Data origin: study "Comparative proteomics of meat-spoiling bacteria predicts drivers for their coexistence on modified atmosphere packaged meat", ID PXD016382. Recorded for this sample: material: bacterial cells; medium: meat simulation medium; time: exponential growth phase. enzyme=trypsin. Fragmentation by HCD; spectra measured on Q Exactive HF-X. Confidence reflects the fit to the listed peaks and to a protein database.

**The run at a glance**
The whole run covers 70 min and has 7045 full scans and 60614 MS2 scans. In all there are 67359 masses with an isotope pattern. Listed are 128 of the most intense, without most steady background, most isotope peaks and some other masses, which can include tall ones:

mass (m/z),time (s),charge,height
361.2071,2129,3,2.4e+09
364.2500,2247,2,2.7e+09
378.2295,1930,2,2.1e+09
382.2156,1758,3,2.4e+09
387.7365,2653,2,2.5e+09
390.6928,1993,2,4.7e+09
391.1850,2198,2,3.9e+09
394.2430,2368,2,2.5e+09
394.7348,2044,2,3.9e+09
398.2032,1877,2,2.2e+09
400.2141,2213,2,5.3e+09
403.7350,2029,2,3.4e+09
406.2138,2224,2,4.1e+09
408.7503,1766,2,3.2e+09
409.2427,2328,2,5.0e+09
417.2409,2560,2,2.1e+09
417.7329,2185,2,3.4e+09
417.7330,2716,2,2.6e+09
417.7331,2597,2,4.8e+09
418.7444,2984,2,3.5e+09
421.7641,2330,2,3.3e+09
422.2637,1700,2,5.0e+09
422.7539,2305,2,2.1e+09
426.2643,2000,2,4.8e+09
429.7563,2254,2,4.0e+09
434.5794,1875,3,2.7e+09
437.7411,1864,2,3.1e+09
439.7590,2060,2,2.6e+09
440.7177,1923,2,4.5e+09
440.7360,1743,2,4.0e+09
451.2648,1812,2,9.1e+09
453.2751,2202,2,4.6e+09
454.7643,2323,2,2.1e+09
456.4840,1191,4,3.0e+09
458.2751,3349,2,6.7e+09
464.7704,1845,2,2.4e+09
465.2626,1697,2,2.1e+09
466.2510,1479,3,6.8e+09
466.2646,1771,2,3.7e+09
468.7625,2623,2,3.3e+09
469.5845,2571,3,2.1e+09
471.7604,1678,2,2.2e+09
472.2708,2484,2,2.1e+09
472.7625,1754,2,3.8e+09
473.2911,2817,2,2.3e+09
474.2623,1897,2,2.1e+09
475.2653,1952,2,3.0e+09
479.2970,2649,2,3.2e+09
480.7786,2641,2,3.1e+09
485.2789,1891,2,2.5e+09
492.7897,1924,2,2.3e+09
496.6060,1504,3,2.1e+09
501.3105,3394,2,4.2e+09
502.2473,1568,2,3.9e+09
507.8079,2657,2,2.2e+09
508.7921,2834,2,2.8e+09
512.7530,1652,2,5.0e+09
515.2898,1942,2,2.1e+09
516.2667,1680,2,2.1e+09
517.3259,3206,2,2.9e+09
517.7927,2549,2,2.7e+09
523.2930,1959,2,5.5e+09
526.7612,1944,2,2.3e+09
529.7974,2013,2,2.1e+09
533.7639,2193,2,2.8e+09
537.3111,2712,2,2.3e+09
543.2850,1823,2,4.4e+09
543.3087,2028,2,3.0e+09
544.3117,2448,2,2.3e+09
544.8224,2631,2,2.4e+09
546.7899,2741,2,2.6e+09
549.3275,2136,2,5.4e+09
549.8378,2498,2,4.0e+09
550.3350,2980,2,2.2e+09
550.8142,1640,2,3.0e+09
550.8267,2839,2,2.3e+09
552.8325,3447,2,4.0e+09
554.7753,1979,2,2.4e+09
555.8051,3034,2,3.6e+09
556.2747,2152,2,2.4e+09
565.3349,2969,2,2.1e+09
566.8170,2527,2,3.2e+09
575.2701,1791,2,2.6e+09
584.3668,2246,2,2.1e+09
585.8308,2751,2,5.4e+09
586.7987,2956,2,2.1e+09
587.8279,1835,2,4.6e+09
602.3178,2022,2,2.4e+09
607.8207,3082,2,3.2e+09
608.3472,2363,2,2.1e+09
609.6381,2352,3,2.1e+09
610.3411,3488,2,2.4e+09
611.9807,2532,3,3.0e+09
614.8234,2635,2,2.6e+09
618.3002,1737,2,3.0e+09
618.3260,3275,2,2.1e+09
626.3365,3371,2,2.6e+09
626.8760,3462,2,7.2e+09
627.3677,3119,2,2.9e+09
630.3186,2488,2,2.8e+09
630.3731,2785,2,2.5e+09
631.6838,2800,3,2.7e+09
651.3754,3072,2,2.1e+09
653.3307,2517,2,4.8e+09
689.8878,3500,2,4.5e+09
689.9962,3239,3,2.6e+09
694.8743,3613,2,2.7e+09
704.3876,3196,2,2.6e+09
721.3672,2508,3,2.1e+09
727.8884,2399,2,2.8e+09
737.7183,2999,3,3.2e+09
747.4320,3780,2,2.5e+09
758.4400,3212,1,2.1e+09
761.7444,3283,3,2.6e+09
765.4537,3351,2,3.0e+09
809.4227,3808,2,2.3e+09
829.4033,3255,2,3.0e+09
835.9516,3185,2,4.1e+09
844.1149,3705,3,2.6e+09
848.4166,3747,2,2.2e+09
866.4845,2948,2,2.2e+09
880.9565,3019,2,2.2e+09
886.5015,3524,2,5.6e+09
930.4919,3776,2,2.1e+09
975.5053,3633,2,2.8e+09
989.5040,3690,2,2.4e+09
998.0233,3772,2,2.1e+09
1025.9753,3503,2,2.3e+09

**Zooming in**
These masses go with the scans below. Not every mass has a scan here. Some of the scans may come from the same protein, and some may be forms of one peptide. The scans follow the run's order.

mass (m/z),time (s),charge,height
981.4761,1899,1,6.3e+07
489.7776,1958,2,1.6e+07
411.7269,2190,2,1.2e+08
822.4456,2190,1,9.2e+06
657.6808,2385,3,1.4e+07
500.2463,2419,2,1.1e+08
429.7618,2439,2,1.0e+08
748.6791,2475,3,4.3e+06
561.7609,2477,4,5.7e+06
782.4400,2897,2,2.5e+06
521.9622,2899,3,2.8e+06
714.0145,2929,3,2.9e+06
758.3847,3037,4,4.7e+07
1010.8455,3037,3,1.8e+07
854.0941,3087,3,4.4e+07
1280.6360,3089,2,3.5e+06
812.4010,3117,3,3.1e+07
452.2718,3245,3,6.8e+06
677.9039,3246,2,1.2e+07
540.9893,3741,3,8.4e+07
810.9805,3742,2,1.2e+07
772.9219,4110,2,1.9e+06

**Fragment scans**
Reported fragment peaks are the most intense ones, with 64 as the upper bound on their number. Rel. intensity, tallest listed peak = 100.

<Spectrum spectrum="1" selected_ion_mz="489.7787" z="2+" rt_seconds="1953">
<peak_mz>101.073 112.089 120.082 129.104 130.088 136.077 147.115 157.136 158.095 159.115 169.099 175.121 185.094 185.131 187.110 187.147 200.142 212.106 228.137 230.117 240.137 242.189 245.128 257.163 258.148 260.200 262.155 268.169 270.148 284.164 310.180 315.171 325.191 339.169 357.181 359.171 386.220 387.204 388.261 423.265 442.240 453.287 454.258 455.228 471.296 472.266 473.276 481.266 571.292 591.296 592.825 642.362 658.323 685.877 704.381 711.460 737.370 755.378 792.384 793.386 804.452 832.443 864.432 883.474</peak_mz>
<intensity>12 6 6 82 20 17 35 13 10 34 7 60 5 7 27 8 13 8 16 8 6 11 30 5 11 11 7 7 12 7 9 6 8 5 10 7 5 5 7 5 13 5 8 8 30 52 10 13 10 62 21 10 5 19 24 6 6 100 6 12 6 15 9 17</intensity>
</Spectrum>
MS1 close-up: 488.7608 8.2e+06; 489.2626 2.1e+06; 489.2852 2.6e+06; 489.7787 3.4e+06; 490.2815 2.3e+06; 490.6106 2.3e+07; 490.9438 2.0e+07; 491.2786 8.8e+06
Plausible peptides:
1. RTAFDLQK [0.90]
Ions assigned:
ion	m/z
y1+	147.115
y3+	388.261
b5+	591.296
b6+	704.381
b7+	832.443
y1-H2O+	129.104
y1-NH3+	130.088
y2-H2O+	257.163
y2-NH3+	258.148
a7+	804.452
p-NH3++	481.266
immonium Q	101.073
immonium R-NH3	112.089
immonium F	120.082
Looks chimeric with: VSVSTIKPSPSPDR, 3+, precursor 490.61. Ions: y1+ 175.121, b2+ 187.110, y3+ 387.204, y5+ 571.292, y6+ 658.323, y7+ 755.378, y8+ 883.474

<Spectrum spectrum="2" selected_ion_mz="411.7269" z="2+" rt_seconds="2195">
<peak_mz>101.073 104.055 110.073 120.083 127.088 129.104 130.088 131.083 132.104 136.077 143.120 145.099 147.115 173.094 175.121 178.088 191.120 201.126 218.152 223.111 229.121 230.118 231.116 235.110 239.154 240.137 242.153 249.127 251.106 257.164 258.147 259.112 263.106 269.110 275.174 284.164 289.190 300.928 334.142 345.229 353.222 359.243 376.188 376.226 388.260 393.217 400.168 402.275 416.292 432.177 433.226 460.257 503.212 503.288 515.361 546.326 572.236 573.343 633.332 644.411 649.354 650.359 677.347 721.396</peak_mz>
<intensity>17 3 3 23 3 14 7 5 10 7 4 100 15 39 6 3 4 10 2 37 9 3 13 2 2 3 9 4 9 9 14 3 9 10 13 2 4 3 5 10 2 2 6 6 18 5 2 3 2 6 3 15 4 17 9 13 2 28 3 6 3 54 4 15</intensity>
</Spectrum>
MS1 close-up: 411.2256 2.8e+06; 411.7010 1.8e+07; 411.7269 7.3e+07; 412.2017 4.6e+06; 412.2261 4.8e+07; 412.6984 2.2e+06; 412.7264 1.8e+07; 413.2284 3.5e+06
Plausible peptides:
1. TAFDLQK [0.99]
Ions assigned:
ion	m/z
y1+	147.115
y2+	275.174
y3+	388.260
y4+	503.288
y5+	650.359
y6+	721.396
b2+	173.094
y1-H2O+	129.104
y1-NH3+	130.088
y2-H2O+	257.164
y2-NH3+	258.147
y5-NH3+	633.332
a2+	145.099
internal-DL-CO	201.126
internal-DL	229.121
internal-FD-CO	235.110
internal-LQ	242.153
internal-FD	263.106
internal-AFD	334.142
internal-FDL	376.188
immonium Q	101.073
immonium F	120.083

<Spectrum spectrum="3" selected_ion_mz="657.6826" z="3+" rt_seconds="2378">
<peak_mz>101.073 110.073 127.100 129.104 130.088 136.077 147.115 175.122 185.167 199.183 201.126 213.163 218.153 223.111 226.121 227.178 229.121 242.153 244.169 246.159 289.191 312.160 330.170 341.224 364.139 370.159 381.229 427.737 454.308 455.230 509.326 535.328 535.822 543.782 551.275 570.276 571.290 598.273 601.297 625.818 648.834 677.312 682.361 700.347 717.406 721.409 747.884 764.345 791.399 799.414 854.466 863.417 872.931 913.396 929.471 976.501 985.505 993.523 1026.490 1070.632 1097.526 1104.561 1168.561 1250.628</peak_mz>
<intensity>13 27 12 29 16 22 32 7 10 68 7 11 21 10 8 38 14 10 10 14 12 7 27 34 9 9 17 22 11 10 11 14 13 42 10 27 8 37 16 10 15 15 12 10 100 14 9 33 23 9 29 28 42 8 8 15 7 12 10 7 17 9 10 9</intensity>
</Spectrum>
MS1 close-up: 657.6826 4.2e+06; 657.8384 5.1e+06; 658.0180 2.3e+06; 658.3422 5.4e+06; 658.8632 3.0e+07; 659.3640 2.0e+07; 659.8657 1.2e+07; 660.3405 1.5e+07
Plausible peptides:
1. ILYSMIEQGNTPDKPHK [0.99]
Ions assigned:
ion	m/z
y1+	147.115
y3+	381.229
y4+	509.326
y9+	993.523
y11++	625.818
y12++	682.361
y13++	747.884
y14++	791.399
y15++	872.931
y16++	929.471
b2+	227.178
b6+	721.409
b11+	1250.628
y1-H2O+	129.104
y1-NH3+	130.088
y9-NH3+	976.501
y10-NH3+	1104.561
a2+	199.183
immonium Q	101.073
immonium H	110.073
immonium Y	136.077
Looks chimeric with: LDTMHPSMLAAK, 2+, precursor 657.84. Ions: y2+ 218.153, b2+ 229.121, y3+ 289.191, b3+ 330.170, b5+ 598.273, y7+ 717.406, y8+ 854.466, y9+ 985.505, b9+ 1026.490, b10+ 1097.526, b11+ 1168.561

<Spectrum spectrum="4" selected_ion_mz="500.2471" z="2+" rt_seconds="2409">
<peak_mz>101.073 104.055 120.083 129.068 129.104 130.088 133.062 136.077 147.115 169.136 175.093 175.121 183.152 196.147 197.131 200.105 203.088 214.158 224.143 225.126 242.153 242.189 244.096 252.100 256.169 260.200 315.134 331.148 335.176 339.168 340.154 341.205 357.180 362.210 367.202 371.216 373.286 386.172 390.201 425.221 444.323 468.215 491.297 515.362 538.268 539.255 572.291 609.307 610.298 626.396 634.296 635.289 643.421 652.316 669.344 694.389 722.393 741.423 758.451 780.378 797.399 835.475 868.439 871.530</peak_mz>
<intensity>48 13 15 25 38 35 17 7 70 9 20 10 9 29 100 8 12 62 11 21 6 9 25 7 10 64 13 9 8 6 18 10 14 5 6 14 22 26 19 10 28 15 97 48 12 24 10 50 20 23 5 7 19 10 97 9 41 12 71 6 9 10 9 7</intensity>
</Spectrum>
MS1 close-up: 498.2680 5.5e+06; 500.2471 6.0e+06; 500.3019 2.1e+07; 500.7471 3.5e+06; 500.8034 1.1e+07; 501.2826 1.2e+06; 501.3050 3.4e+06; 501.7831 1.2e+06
Plausible peptides:
1. MAQPFSYR [0.99]
Ions assigned:
ion	m/z
y1+	175.121
y3+	425.221
y4+	572.291
y5+	669.344
y5++	335.176
y6+	797.399
y7+	868.439
b2+	203.088
b3+	331.148
y5-NH3+	652.316
y6-NH3+	780.378
y6-H2O++	390.201
a2+	175.093
immonium Q	101.073
immonium M	104.055
immonium F	120.083
immonium Y	136.077
Looks chimeric with: QIDQAAILK, 2+, precursor 500.30. Ions: y1+ 147.115, b2+ 242.153, y2+ 260.200, b3+ 357.180, y3+ 373.286, y4+ 444.323, y5+ 515.362, y6+ 643.421, y7+ 758.451, y8+ 871.530

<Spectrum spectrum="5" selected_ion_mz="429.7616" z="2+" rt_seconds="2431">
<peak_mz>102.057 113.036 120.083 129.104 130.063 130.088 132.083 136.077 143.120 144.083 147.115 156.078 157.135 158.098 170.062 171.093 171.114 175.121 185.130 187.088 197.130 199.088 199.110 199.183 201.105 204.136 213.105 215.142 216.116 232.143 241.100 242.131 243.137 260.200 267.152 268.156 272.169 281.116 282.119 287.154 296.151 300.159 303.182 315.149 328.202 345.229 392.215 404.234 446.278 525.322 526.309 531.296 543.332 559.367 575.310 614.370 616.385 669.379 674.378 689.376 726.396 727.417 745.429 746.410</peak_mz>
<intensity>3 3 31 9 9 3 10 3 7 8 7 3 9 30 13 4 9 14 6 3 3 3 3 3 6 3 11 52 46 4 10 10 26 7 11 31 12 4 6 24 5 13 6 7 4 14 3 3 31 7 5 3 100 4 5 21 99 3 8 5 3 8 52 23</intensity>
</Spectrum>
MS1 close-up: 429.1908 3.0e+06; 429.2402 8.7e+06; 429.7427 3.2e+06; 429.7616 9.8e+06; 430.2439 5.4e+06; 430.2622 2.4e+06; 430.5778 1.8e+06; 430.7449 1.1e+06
Plausible peptides:
1. IEGITGIR [0.99]
Ions assigned:
ion	m/z
y1+	175.121
y3+	345.229
y4+	446.278
y5+	559.367
y6+	616.385
y7+	745.429
b2+	243.137
b3+	300.159
y3-NH3+	328.202
y7-H2O+	727.417
a2+	215.142
immonium E	102.057

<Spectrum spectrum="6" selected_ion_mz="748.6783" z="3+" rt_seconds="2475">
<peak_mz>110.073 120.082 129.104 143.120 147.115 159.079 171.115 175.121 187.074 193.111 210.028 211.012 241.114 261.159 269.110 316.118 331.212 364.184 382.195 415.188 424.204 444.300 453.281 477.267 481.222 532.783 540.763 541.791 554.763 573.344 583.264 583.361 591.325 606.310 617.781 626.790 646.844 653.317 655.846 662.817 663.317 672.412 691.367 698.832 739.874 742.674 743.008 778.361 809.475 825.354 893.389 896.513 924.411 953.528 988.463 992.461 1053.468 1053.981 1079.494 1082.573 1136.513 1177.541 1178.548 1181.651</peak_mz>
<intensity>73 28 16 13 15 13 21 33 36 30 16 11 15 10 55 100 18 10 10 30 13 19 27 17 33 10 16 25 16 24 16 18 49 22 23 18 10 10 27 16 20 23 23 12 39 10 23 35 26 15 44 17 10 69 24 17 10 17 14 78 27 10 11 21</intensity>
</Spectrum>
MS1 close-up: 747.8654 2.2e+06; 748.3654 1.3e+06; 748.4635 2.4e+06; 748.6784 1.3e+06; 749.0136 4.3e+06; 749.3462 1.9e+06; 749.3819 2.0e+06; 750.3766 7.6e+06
Plausible peptides:
1. HMLVDGHGNFGSVDGDSAAAMR [0.99]
Ions assigned:
ion	m/z
y1+	175.121
y6+	606.310
y8+	778.361
y9+	893.389
y10+	992.461
y11+	1079.494
y12+	1136.513
y20++	988.463
y21++	1053.981
b2+	269.110
b3+	382.195
b6+	653.317
b8++	424.204
b9++	481.222
b10++	554.763
b12++	626.790
b3-H2O+	364.184
b12-H2O++	617.781
a2+	241.114
p-H2O+++	742.674
p-NH3+++	743.008
immonium H	110.073
immonium F	120.082

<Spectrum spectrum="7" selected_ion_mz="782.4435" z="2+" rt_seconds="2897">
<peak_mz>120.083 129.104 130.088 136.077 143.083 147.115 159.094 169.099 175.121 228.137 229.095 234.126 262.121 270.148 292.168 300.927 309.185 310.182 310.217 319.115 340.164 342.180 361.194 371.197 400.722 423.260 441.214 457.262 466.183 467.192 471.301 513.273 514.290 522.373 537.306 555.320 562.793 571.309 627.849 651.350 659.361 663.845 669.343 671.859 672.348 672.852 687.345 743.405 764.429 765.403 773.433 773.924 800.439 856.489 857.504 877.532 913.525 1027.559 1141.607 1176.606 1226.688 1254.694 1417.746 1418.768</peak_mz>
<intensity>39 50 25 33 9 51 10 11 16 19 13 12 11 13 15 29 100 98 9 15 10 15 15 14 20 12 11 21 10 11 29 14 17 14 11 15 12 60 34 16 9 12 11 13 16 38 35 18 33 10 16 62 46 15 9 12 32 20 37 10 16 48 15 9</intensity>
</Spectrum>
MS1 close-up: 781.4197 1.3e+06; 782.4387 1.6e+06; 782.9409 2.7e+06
Plausible peptides:
1. RDASASVILNNLYK [0.90]
Ions assigned:
ion	m/z
y1+	147.115
y2+	310.182
y3+	423.260
y4+	537.306
y5+	651.350
y6+	764.429
y7+	877.532
b7+	687.345
b8+	800.439
b8++	400.722
b9+	913.525
b9++	457.262
b10+	1027.559
b10++	514.290
b11+	1141.607
b11++	571.309
b12+	1254.694
b12++	627.849
b13+	1417.746
y1-H2O+	129.104
y1-NH3+	130.088
y2-H2O+	292.168
b7-H2O+	669.343
b11-NH3++	562.793
p-H2O++	773.433
p-NH3++	773.924
internal-LN	228.137
internal-NN	229.095
internal-LNN	342.180
immonium Y	136.077

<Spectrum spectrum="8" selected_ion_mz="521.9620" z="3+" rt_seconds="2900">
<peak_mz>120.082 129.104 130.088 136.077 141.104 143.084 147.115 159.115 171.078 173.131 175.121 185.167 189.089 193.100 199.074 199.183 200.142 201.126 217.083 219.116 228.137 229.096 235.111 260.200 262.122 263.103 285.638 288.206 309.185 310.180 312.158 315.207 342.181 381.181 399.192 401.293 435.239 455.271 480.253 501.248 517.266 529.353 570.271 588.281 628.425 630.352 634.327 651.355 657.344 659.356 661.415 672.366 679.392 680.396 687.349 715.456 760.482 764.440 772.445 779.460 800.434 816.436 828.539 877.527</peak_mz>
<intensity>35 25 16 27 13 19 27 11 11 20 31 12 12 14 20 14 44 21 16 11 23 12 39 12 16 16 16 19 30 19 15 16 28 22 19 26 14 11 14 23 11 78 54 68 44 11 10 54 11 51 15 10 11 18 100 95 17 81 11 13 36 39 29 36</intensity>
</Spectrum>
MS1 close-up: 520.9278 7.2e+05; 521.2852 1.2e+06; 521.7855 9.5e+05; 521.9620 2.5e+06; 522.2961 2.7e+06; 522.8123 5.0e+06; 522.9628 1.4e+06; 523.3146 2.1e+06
The same neutral mass as scan 7, in a different charge state and at about the same time. Shared peaks include that scan's b7+, b8+, y1+, y2+, y5+, y6+ and y7+.
Plausible peptides:
1. RDASASVILNNLYK [0.99]
Ions assigned:
ion	m/z
y1+	147.115
y2+	310.180
y5+	651.355
y6+	764.440
y7+	877.527
b5+	501.248
b6+	588.281
b7+	687.349
b8+	800.434
y1-H2O+	129.104
y1-NH3+	130.088
y5-NH3+	634.327
b6-H2O+	570.271
b6-H2O++	285.638
a7+	659.356
a8+	772.445
internal-LNN	342.181
internal-ILNN	455.271
immonium Y	136.077

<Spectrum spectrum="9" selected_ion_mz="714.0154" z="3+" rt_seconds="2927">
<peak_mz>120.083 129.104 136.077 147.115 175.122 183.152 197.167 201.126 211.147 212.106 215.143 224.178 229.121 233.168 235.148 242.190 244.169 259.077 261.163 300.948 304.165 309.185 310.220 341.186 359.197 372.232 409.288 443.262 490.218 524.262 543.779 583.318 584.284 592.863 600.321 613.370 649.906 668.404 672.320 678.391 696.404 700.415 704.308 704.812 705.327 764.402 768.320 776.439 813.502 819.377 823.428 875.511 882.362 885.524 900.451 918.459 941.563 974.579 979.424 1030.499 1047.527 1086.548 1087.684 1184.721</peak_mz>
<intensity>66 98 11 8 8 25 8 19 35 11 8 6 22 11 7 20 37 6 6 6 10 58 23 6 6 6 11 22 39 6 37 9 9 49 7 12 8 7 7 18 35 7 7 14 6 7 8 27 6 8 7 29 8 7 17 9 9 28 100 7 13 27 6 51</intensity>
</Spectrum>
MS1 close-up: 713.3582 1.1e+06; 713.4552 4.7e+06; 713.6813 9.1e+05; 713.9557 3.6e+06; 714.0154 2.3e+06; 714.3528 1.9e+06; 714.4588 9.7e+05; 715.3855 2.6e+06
Plausible peptides:
1. DLNKDTVNFIPNYDGEER as its M+1 isotope [0.99]
Ions assigned:
ion	m/z
y1+	175.122
y2+	304.165
y4+	490.218
y6+	768.320
y7+	882.362
y8+	979.424
b2+	229.121
b8+	900.451
b9+	1047.527
b9++	524.262
b9-NH3+	1030.499
a2+	201.126
immonium F	120.083
immonium Y	136.077

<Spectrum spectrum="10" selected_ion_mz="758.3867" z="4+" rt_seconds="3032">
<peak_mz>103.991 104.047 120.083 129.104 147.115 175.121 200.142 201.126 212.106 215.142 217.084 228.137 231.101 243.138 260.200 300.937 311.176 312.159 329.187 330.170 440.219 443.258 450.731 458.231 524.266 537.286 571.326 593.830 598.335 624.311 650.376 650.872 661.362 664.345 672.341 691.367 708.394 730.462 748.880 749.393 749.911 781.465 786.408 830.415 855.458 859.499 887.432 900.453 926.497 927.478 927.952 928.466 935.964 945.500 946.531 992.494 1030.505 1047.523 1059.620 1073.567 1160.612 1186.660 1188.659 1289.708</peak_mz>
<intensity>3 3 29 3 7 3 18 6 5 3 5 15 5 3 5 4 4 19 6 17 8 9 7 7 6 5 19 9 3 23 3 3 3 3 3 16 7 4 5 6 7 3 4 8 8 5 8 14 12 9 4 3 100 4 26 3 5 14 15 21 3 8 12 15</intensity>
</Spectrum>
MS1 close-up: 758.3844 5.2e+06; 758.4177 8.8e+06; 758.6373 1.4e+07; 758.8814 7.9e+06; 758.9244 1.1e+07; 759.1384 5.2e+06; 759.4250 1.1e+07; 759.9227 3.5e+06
Plausible peptides:
1. DLNKDTVNFIPNYDGEEREPEVLPAR [0.90]
Ions assigned:
ion	m/z
y1+	175.121
y7+	781.465
y10++	598.335
y12++	691.367
y13++	748.880
y14++	830.415
y15++	887.432
y16++	935.964
y16+++	624.311
b7+	786.408
b8+	900.453
b8++	450.731
b9+	1047.523
b9++	524.266
b10+	1160.612
b9-NH3+	1030.505
a2+	201.126
internal-PN	212.106
internal-DT	217.084
immonium F	120.083
Looks chimeric with: NLTEISENTAAIIK, 2+, precursor 758.92. Ions: y1+ 147.115, b2+ 228.137, y2+ 260.200, b3+ 329.187, b4+ 458.231, y8+ 859.499, y9+ 946.531, y10+ 1059.620, y11+ 1188.659, y12+ 1289.708

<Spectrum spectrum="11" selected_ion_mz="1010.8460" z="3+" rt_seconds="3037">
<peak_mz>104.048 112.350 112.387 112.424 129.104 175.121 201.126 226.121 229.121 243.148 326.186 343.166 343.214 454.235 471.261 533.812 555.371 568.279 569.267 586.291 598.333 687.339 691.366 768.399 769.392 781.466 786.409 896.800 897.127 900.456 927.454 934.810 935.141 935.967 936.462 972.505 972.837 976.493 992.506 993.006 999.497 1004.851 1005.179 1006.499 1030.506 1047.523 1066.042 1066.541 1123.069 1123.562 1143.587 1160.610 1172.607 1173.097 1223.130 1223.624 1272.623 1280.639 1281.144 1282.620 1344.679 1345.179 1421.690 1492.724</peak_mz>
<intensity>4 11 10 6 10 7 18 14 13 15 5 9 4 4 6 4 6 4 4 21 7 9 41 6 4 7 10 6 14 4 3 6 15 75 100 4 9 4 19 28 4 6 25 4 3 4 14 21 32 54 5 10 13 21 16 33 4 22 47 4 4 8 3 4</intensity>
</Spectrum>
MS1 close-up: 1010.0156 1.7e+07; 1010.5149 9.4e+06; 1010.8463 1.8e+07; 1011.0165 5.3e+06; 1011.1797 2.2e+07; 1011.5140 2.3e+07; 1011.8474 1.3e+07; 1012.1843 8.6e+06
Same neutral mass as scan 10, in a different charge state and at about the same time. Recurring here: scan 10's b8+, b9+, b10+, y1+, y7+, y10++, y12++ and y16++.
Plausible peptides:
1. DLNKDTVNFIPNYDGEEREPEVLPAR [0.99]
Ions assigned:
ion	m/z
y1+	175.121
y3+	343.214
y5+	555.371
y7+	781.466
y9++	533.812
y10++	598.333
y12++	691.366
y16++	935.967
y17++	992.506
y18++	1066.042
y19++	1123.069
y20++	1172.607
y21++	1223.130
y22++	1280.639
y23++	1344.679
y24+++	934.810
y25+++	972.505
b2+	229.121
b3+	343.166
b4+	471.261
b5+	586.291
b6+	687.339
b7+	786.409
b8+	900.456
b9+	1047.523
b10+	1160.610
y3-NH3+	326.186
y16-NH3++	927.454
b4-NH3+	454.235
b5-H2O+	568.279
b5-NH3+	569.267
b7-H2O+	768.399
b9-NH3+	1030.506
b10-NH3+	1143.587
a2+	201.126
p-H2O+++	1004.851
p-NH3+++	1005.179
internal-NK	243.148
y24+++ 13C	935.141
y16++ 13C	936.462
y25+++ 13C	972.837
y17++ 13C	993.006
y18++ 13C	1066.541
y19++ 13C	1123.562
y21++ 13C	1223.624
y22++ 13C	1281.144
y23++ 13C	1345.179

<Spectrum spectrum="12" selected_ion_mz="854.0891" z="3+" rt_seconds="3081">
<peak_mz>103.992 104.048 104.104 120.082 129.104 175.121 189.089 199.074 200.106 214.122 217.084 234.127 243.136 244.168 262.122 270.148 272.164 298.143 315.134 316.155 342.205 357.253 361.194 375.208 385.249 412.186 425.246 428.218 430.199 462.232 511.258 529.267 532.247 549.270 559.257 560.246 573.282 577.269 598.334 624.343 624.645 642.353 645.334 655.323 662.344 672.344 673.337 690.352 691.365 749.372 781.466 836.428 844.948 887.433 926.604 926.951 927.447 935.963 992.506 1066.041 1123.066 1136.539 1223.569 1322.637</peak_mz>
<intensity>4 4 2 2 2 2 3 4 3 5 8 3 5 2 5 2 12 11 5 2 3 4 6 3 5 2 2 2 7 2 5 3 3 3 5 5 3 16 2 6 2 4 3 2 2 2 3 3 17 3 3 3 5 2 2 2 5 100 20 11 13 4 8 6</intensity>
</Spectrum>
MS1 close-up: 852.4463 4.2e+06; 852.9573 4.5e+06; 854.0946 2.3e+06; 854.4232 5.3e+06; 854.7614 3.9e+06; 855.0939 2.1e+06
Relative to scan 11, this peptide measures about 470.27 Da lighter. Shared peaks include that scan's y1+, y7+, y10++, y12++, y16++, y17++, y18++ and y19++. Shifted by that mass: that scan's b10+ to 690.352 (b6+ here).
Plausible peptides:
1. DTVNFIPNYDGEEREPEVLPAR [0.90]
Ions assigned:
ion	m/z
y1+	175.121
y7+	781.466
y10++	598.334
y12++	691.365
y15++	887.433
y16++	935.963
y17++	992.506
y18++	1066.041
y19++	1123.066
b2+	217.084
b3+	316.155
b4+	430.199
b5+	577.269
b6+	690.352
y16-H2O++	926.951
y16-NH3++	927.447
b2-H2O+	199.074
b3-H2O+	298.143
b4-H2O+	412.186
b5-H2O+	559.257
b5-NH3+	560.246
b6-H2O+	672.344
a2+	189.089
a5+	549.270
internal-VN	214.122
internal-NF-CO	234.127
internal-NF	262.122
internal-EVL	342.205
internal-VNF	361.194
internal-NFI	375.208
immonium F	120.082
Looks chimeric with: TGLIVSGDQFVQDEAK, 2+, precursor 853.95. Ions: b3+ 272.164, b4+ 385.249, y7+ 836.428, y10+ 1136.539, y11+ 1223.569, y12+ 1322.637

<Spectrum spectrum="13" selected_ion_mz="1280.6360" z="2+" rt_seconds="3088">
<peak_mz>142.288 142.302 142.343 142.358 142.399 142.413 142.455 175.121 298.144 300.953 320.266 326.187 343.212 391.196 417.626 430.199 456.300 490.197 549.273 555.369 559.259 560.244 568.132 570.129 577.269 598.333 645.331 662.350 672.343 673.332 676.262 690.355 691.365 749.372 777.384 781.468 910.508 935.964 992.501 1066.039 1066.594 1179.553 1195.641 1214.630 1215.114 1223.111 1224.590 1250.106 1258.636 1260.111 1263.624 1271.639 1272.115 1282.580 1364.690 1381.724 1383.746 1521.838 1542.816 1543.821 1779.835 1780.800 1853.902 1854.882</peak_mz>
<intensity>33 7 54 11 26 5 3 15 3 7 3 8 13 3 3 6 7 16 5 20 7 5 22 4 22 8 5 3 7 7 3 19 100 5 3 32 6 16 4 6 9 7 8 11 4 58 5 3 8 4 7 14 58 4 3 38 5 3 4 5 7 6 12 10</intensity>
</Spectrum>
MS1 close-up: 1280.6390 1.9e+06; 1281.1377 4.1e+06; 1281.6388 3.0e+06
The same neutral mass as scan 12, in a different charge state and at about the same time. Recurring here: that scan's b5+, b6+, y1+, y7+, y12++, y16++, y17++ and y18++.
Plausible peptides:
1. DTVNFIPNYDGEEREPEVLPAR [0.99]
Ions assigned:
ion	m/z
y1+	175.121
y3+	343.212
y4+	456.300
y5+	555.369
y7+	781.468
y8+	910.508
y12+	1381.724
y12++	691.365
y16++	935.964
y17++	992.501
y18++	1066.039
y21++	1223.111
b4+	430.199
b5+	577.269
b6+	690.355
b10+	1179.553
y3-NH3+	326.187
y12-NH3+	1364.690
y16-NH3+	1853.902
b3-H2O+	298.144
b5-H2O+	559.259
b5-NH3+	560.244
b6-H2O+	672.343
b6-NH3+	673.332
a5+	549.273
p-H2O++	1271.639
p-NH3++	1272.115
internal-PNYD	490.197
internal-PNYDGE	676.262

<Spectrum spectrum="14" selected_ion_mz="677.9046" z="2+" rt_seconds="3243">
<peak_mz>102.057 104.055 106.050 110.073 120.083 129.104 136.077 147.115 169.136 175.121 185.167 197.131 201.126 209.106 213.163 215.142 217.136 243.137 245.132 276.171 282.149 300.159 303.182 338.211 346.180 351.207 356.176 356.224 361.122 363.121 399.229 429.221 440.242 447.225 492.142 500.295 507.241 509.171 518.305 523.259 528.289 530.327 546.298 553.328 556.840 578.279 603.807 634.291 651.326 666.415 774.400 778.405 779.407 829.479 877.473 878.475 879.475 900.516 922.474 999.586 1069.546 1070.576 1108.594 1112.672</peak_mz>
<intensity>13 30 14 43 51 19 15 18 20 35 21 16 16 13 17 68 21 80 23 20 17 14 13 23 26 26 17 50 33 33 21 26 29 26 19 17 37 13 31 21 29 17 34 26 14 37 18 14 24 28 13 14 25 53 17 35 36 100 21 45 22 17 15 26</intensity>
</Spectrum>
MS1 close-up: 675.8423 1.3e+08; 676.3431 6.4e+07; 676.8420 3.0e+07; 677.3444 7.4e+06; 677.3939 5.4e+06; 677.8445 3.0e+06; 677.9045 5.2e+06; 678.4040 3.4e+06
Plausible peptides:
1. EILVAYLIHQR [0.99]
Ions assigned:
ion	m/z
y1+	175.121
y2+	303.182
y3+	440.242
y4+	553.328
y5+	666.415
y6+	829.479
y7+	900.516
y8+	999.586
y8++	500.295
y9+	1112.672
y9++	556.840
b2+	243.137
b3+	356.224
b3-H2O+	338.211
a1+	102.057
a2+	215.142
immonium H	110.073
immonium Y	136.077

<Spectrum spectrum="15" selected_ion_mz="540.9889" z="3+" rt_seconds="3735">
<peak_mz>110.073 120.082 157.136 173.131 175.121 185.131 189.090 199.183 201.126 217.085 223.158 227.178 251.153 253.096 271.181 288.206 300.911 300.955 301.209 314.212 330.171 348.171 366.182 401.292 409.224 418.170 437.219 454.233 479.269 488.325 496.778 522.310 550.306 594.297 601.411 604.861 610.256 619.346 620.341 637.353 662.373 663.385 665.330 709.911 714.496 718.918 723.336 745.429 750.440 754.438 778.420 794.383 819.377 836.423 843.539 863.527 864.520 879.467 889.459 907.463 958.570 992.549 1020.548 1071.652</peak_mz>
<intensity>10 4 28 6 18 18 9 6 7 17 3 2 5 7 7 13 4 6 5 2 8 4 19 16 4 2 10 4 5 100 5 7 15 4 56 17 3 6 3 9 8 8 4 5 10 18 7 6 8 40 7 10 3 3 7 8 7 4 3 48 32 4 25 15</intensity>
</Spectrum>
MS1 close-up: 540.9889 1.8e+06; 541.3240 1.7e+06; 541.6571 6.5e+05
Plausible peptides:
1. IALDHIDEIISIIR [0.99]
Ions assigned:
ion	m/z
y1+	175.121
y2+	288.206
y3+	401.292
y4+	488.325
y5+	601.411
y5++	301.209
y6+	714.496
y7+	843.539
y8+	958.570
y9+	1071.652
y10++	604.861
y11++	662.373
y12++	718.918
y13++	754.438
b2+	185.131
b5+	550.306
b6+	663.385
b7+	778.420
b8+	907.463
b8++	454.233
b9+	1020.548
y2-NH3+	271.181
y12-H2O++	709.911
y13-H2O++	745.429
b8-H2O+	889.459
a2+	157.136
a5+	522.310
a8+	879.467
a9+	992.549
internal-IS-CO	173.131
internal-II-CO	199.183
internal-IS	201.126
internal-HI-CO	223.158
internal-II	227.178
internal-HI	251.153
internal-DH	253.096
internal-IIS	314.212
internal-LDH	366.182
internal-ALDH	437.219
internal-LDHI	479.269
immonium H	110.073

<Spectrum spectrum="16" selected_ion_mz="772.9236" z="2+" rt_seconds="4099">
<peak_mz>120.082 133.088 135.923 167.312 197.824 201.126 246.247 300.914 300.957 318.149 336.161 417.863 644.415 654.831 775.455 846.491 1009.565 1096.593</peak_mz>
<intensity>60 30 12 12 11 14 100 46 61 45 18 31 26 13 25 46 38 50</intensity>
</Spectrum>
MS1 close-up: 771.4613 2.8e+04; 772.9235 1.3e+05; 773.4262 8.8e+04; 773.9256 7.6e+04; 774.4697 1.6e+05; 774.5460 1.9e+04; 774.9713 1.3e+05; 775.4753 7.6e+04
Plausible peptides:
1. TSFLSYAMSVIVAR [0.90]
Ions assigned:
ion	m/z
y6+	644.415
y7+	775.455
y8+	846.491
y9+	1009.565
y10+	1096.593
b3+	336.161
b3-H2O+	318.149
internal-LS	201.126
immonium F	120.082

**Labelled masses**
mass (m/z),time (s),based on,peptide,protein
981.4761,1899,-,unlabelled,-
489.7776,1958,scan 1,RTAFDLQK,gyrA
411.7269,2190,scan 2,TAFDLQK,gyrA
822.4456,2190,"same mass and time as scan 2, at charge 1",TAFDLQK,gyrA
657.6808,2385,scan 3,ILYSMIEQGNTPDKPHK,gyrA
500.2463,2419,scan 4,MAQPFSYR,gyrA
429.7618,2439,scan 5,IEGITGIR,gyrA
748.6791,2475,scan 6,HMLVDGHGNFGSVDGDSAAAMR,gyrA
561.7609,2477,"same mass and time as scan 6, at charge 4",HMLVDGHGNFGSVDGDSAAAMR,gyrA
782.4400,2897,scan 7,RDASASVILNNLYK,gyrA
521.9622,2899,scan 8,RDASASVILNNLYK,gyrA
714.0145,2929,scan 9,DLNKDTVNFIPNYDGEER as its M+1 isotope,gyrA
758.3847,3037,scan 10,DLNKDTVNFIPNYDGEEREPEVLPAR,gyrA
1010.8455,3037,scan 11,DLNKDTVNFIPNYDGEEREPEVLPAR,gyrA
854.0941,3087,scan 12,DTVNFIPNYDGEEREPEVLPAR,gyrA
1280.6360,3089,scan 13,DTVNFIPNYDGEEREPEVLPAR,gyrA
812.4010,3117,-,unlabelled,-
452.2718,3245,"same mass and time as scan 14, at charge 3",EILVAYLIHQR,gyrA
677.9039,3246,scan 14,EILVAYLIHQR,gyrA
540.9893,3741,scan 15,IALDHIDEIISIIR,gyrA
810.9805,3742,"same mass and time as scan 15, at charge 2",IALDHIDEIISIIR,gyrA
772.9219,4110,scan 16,TSFLSYAMSVIVAR,gyrA

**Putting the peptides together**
- Scans 1, 2, 3, 4, 5, 6, 7, 8, 9, 10, 11, 12, 13, 14, 15 and 16: 13 peptides of DNA gyrase subunit A (gyrA, A0ABP2B7P3). These scans cover residues 20-33, 49-65, 93-122, 138-163, 286-293, 309-322, 349-359, 365-372 and 385-398 of its 851 residues.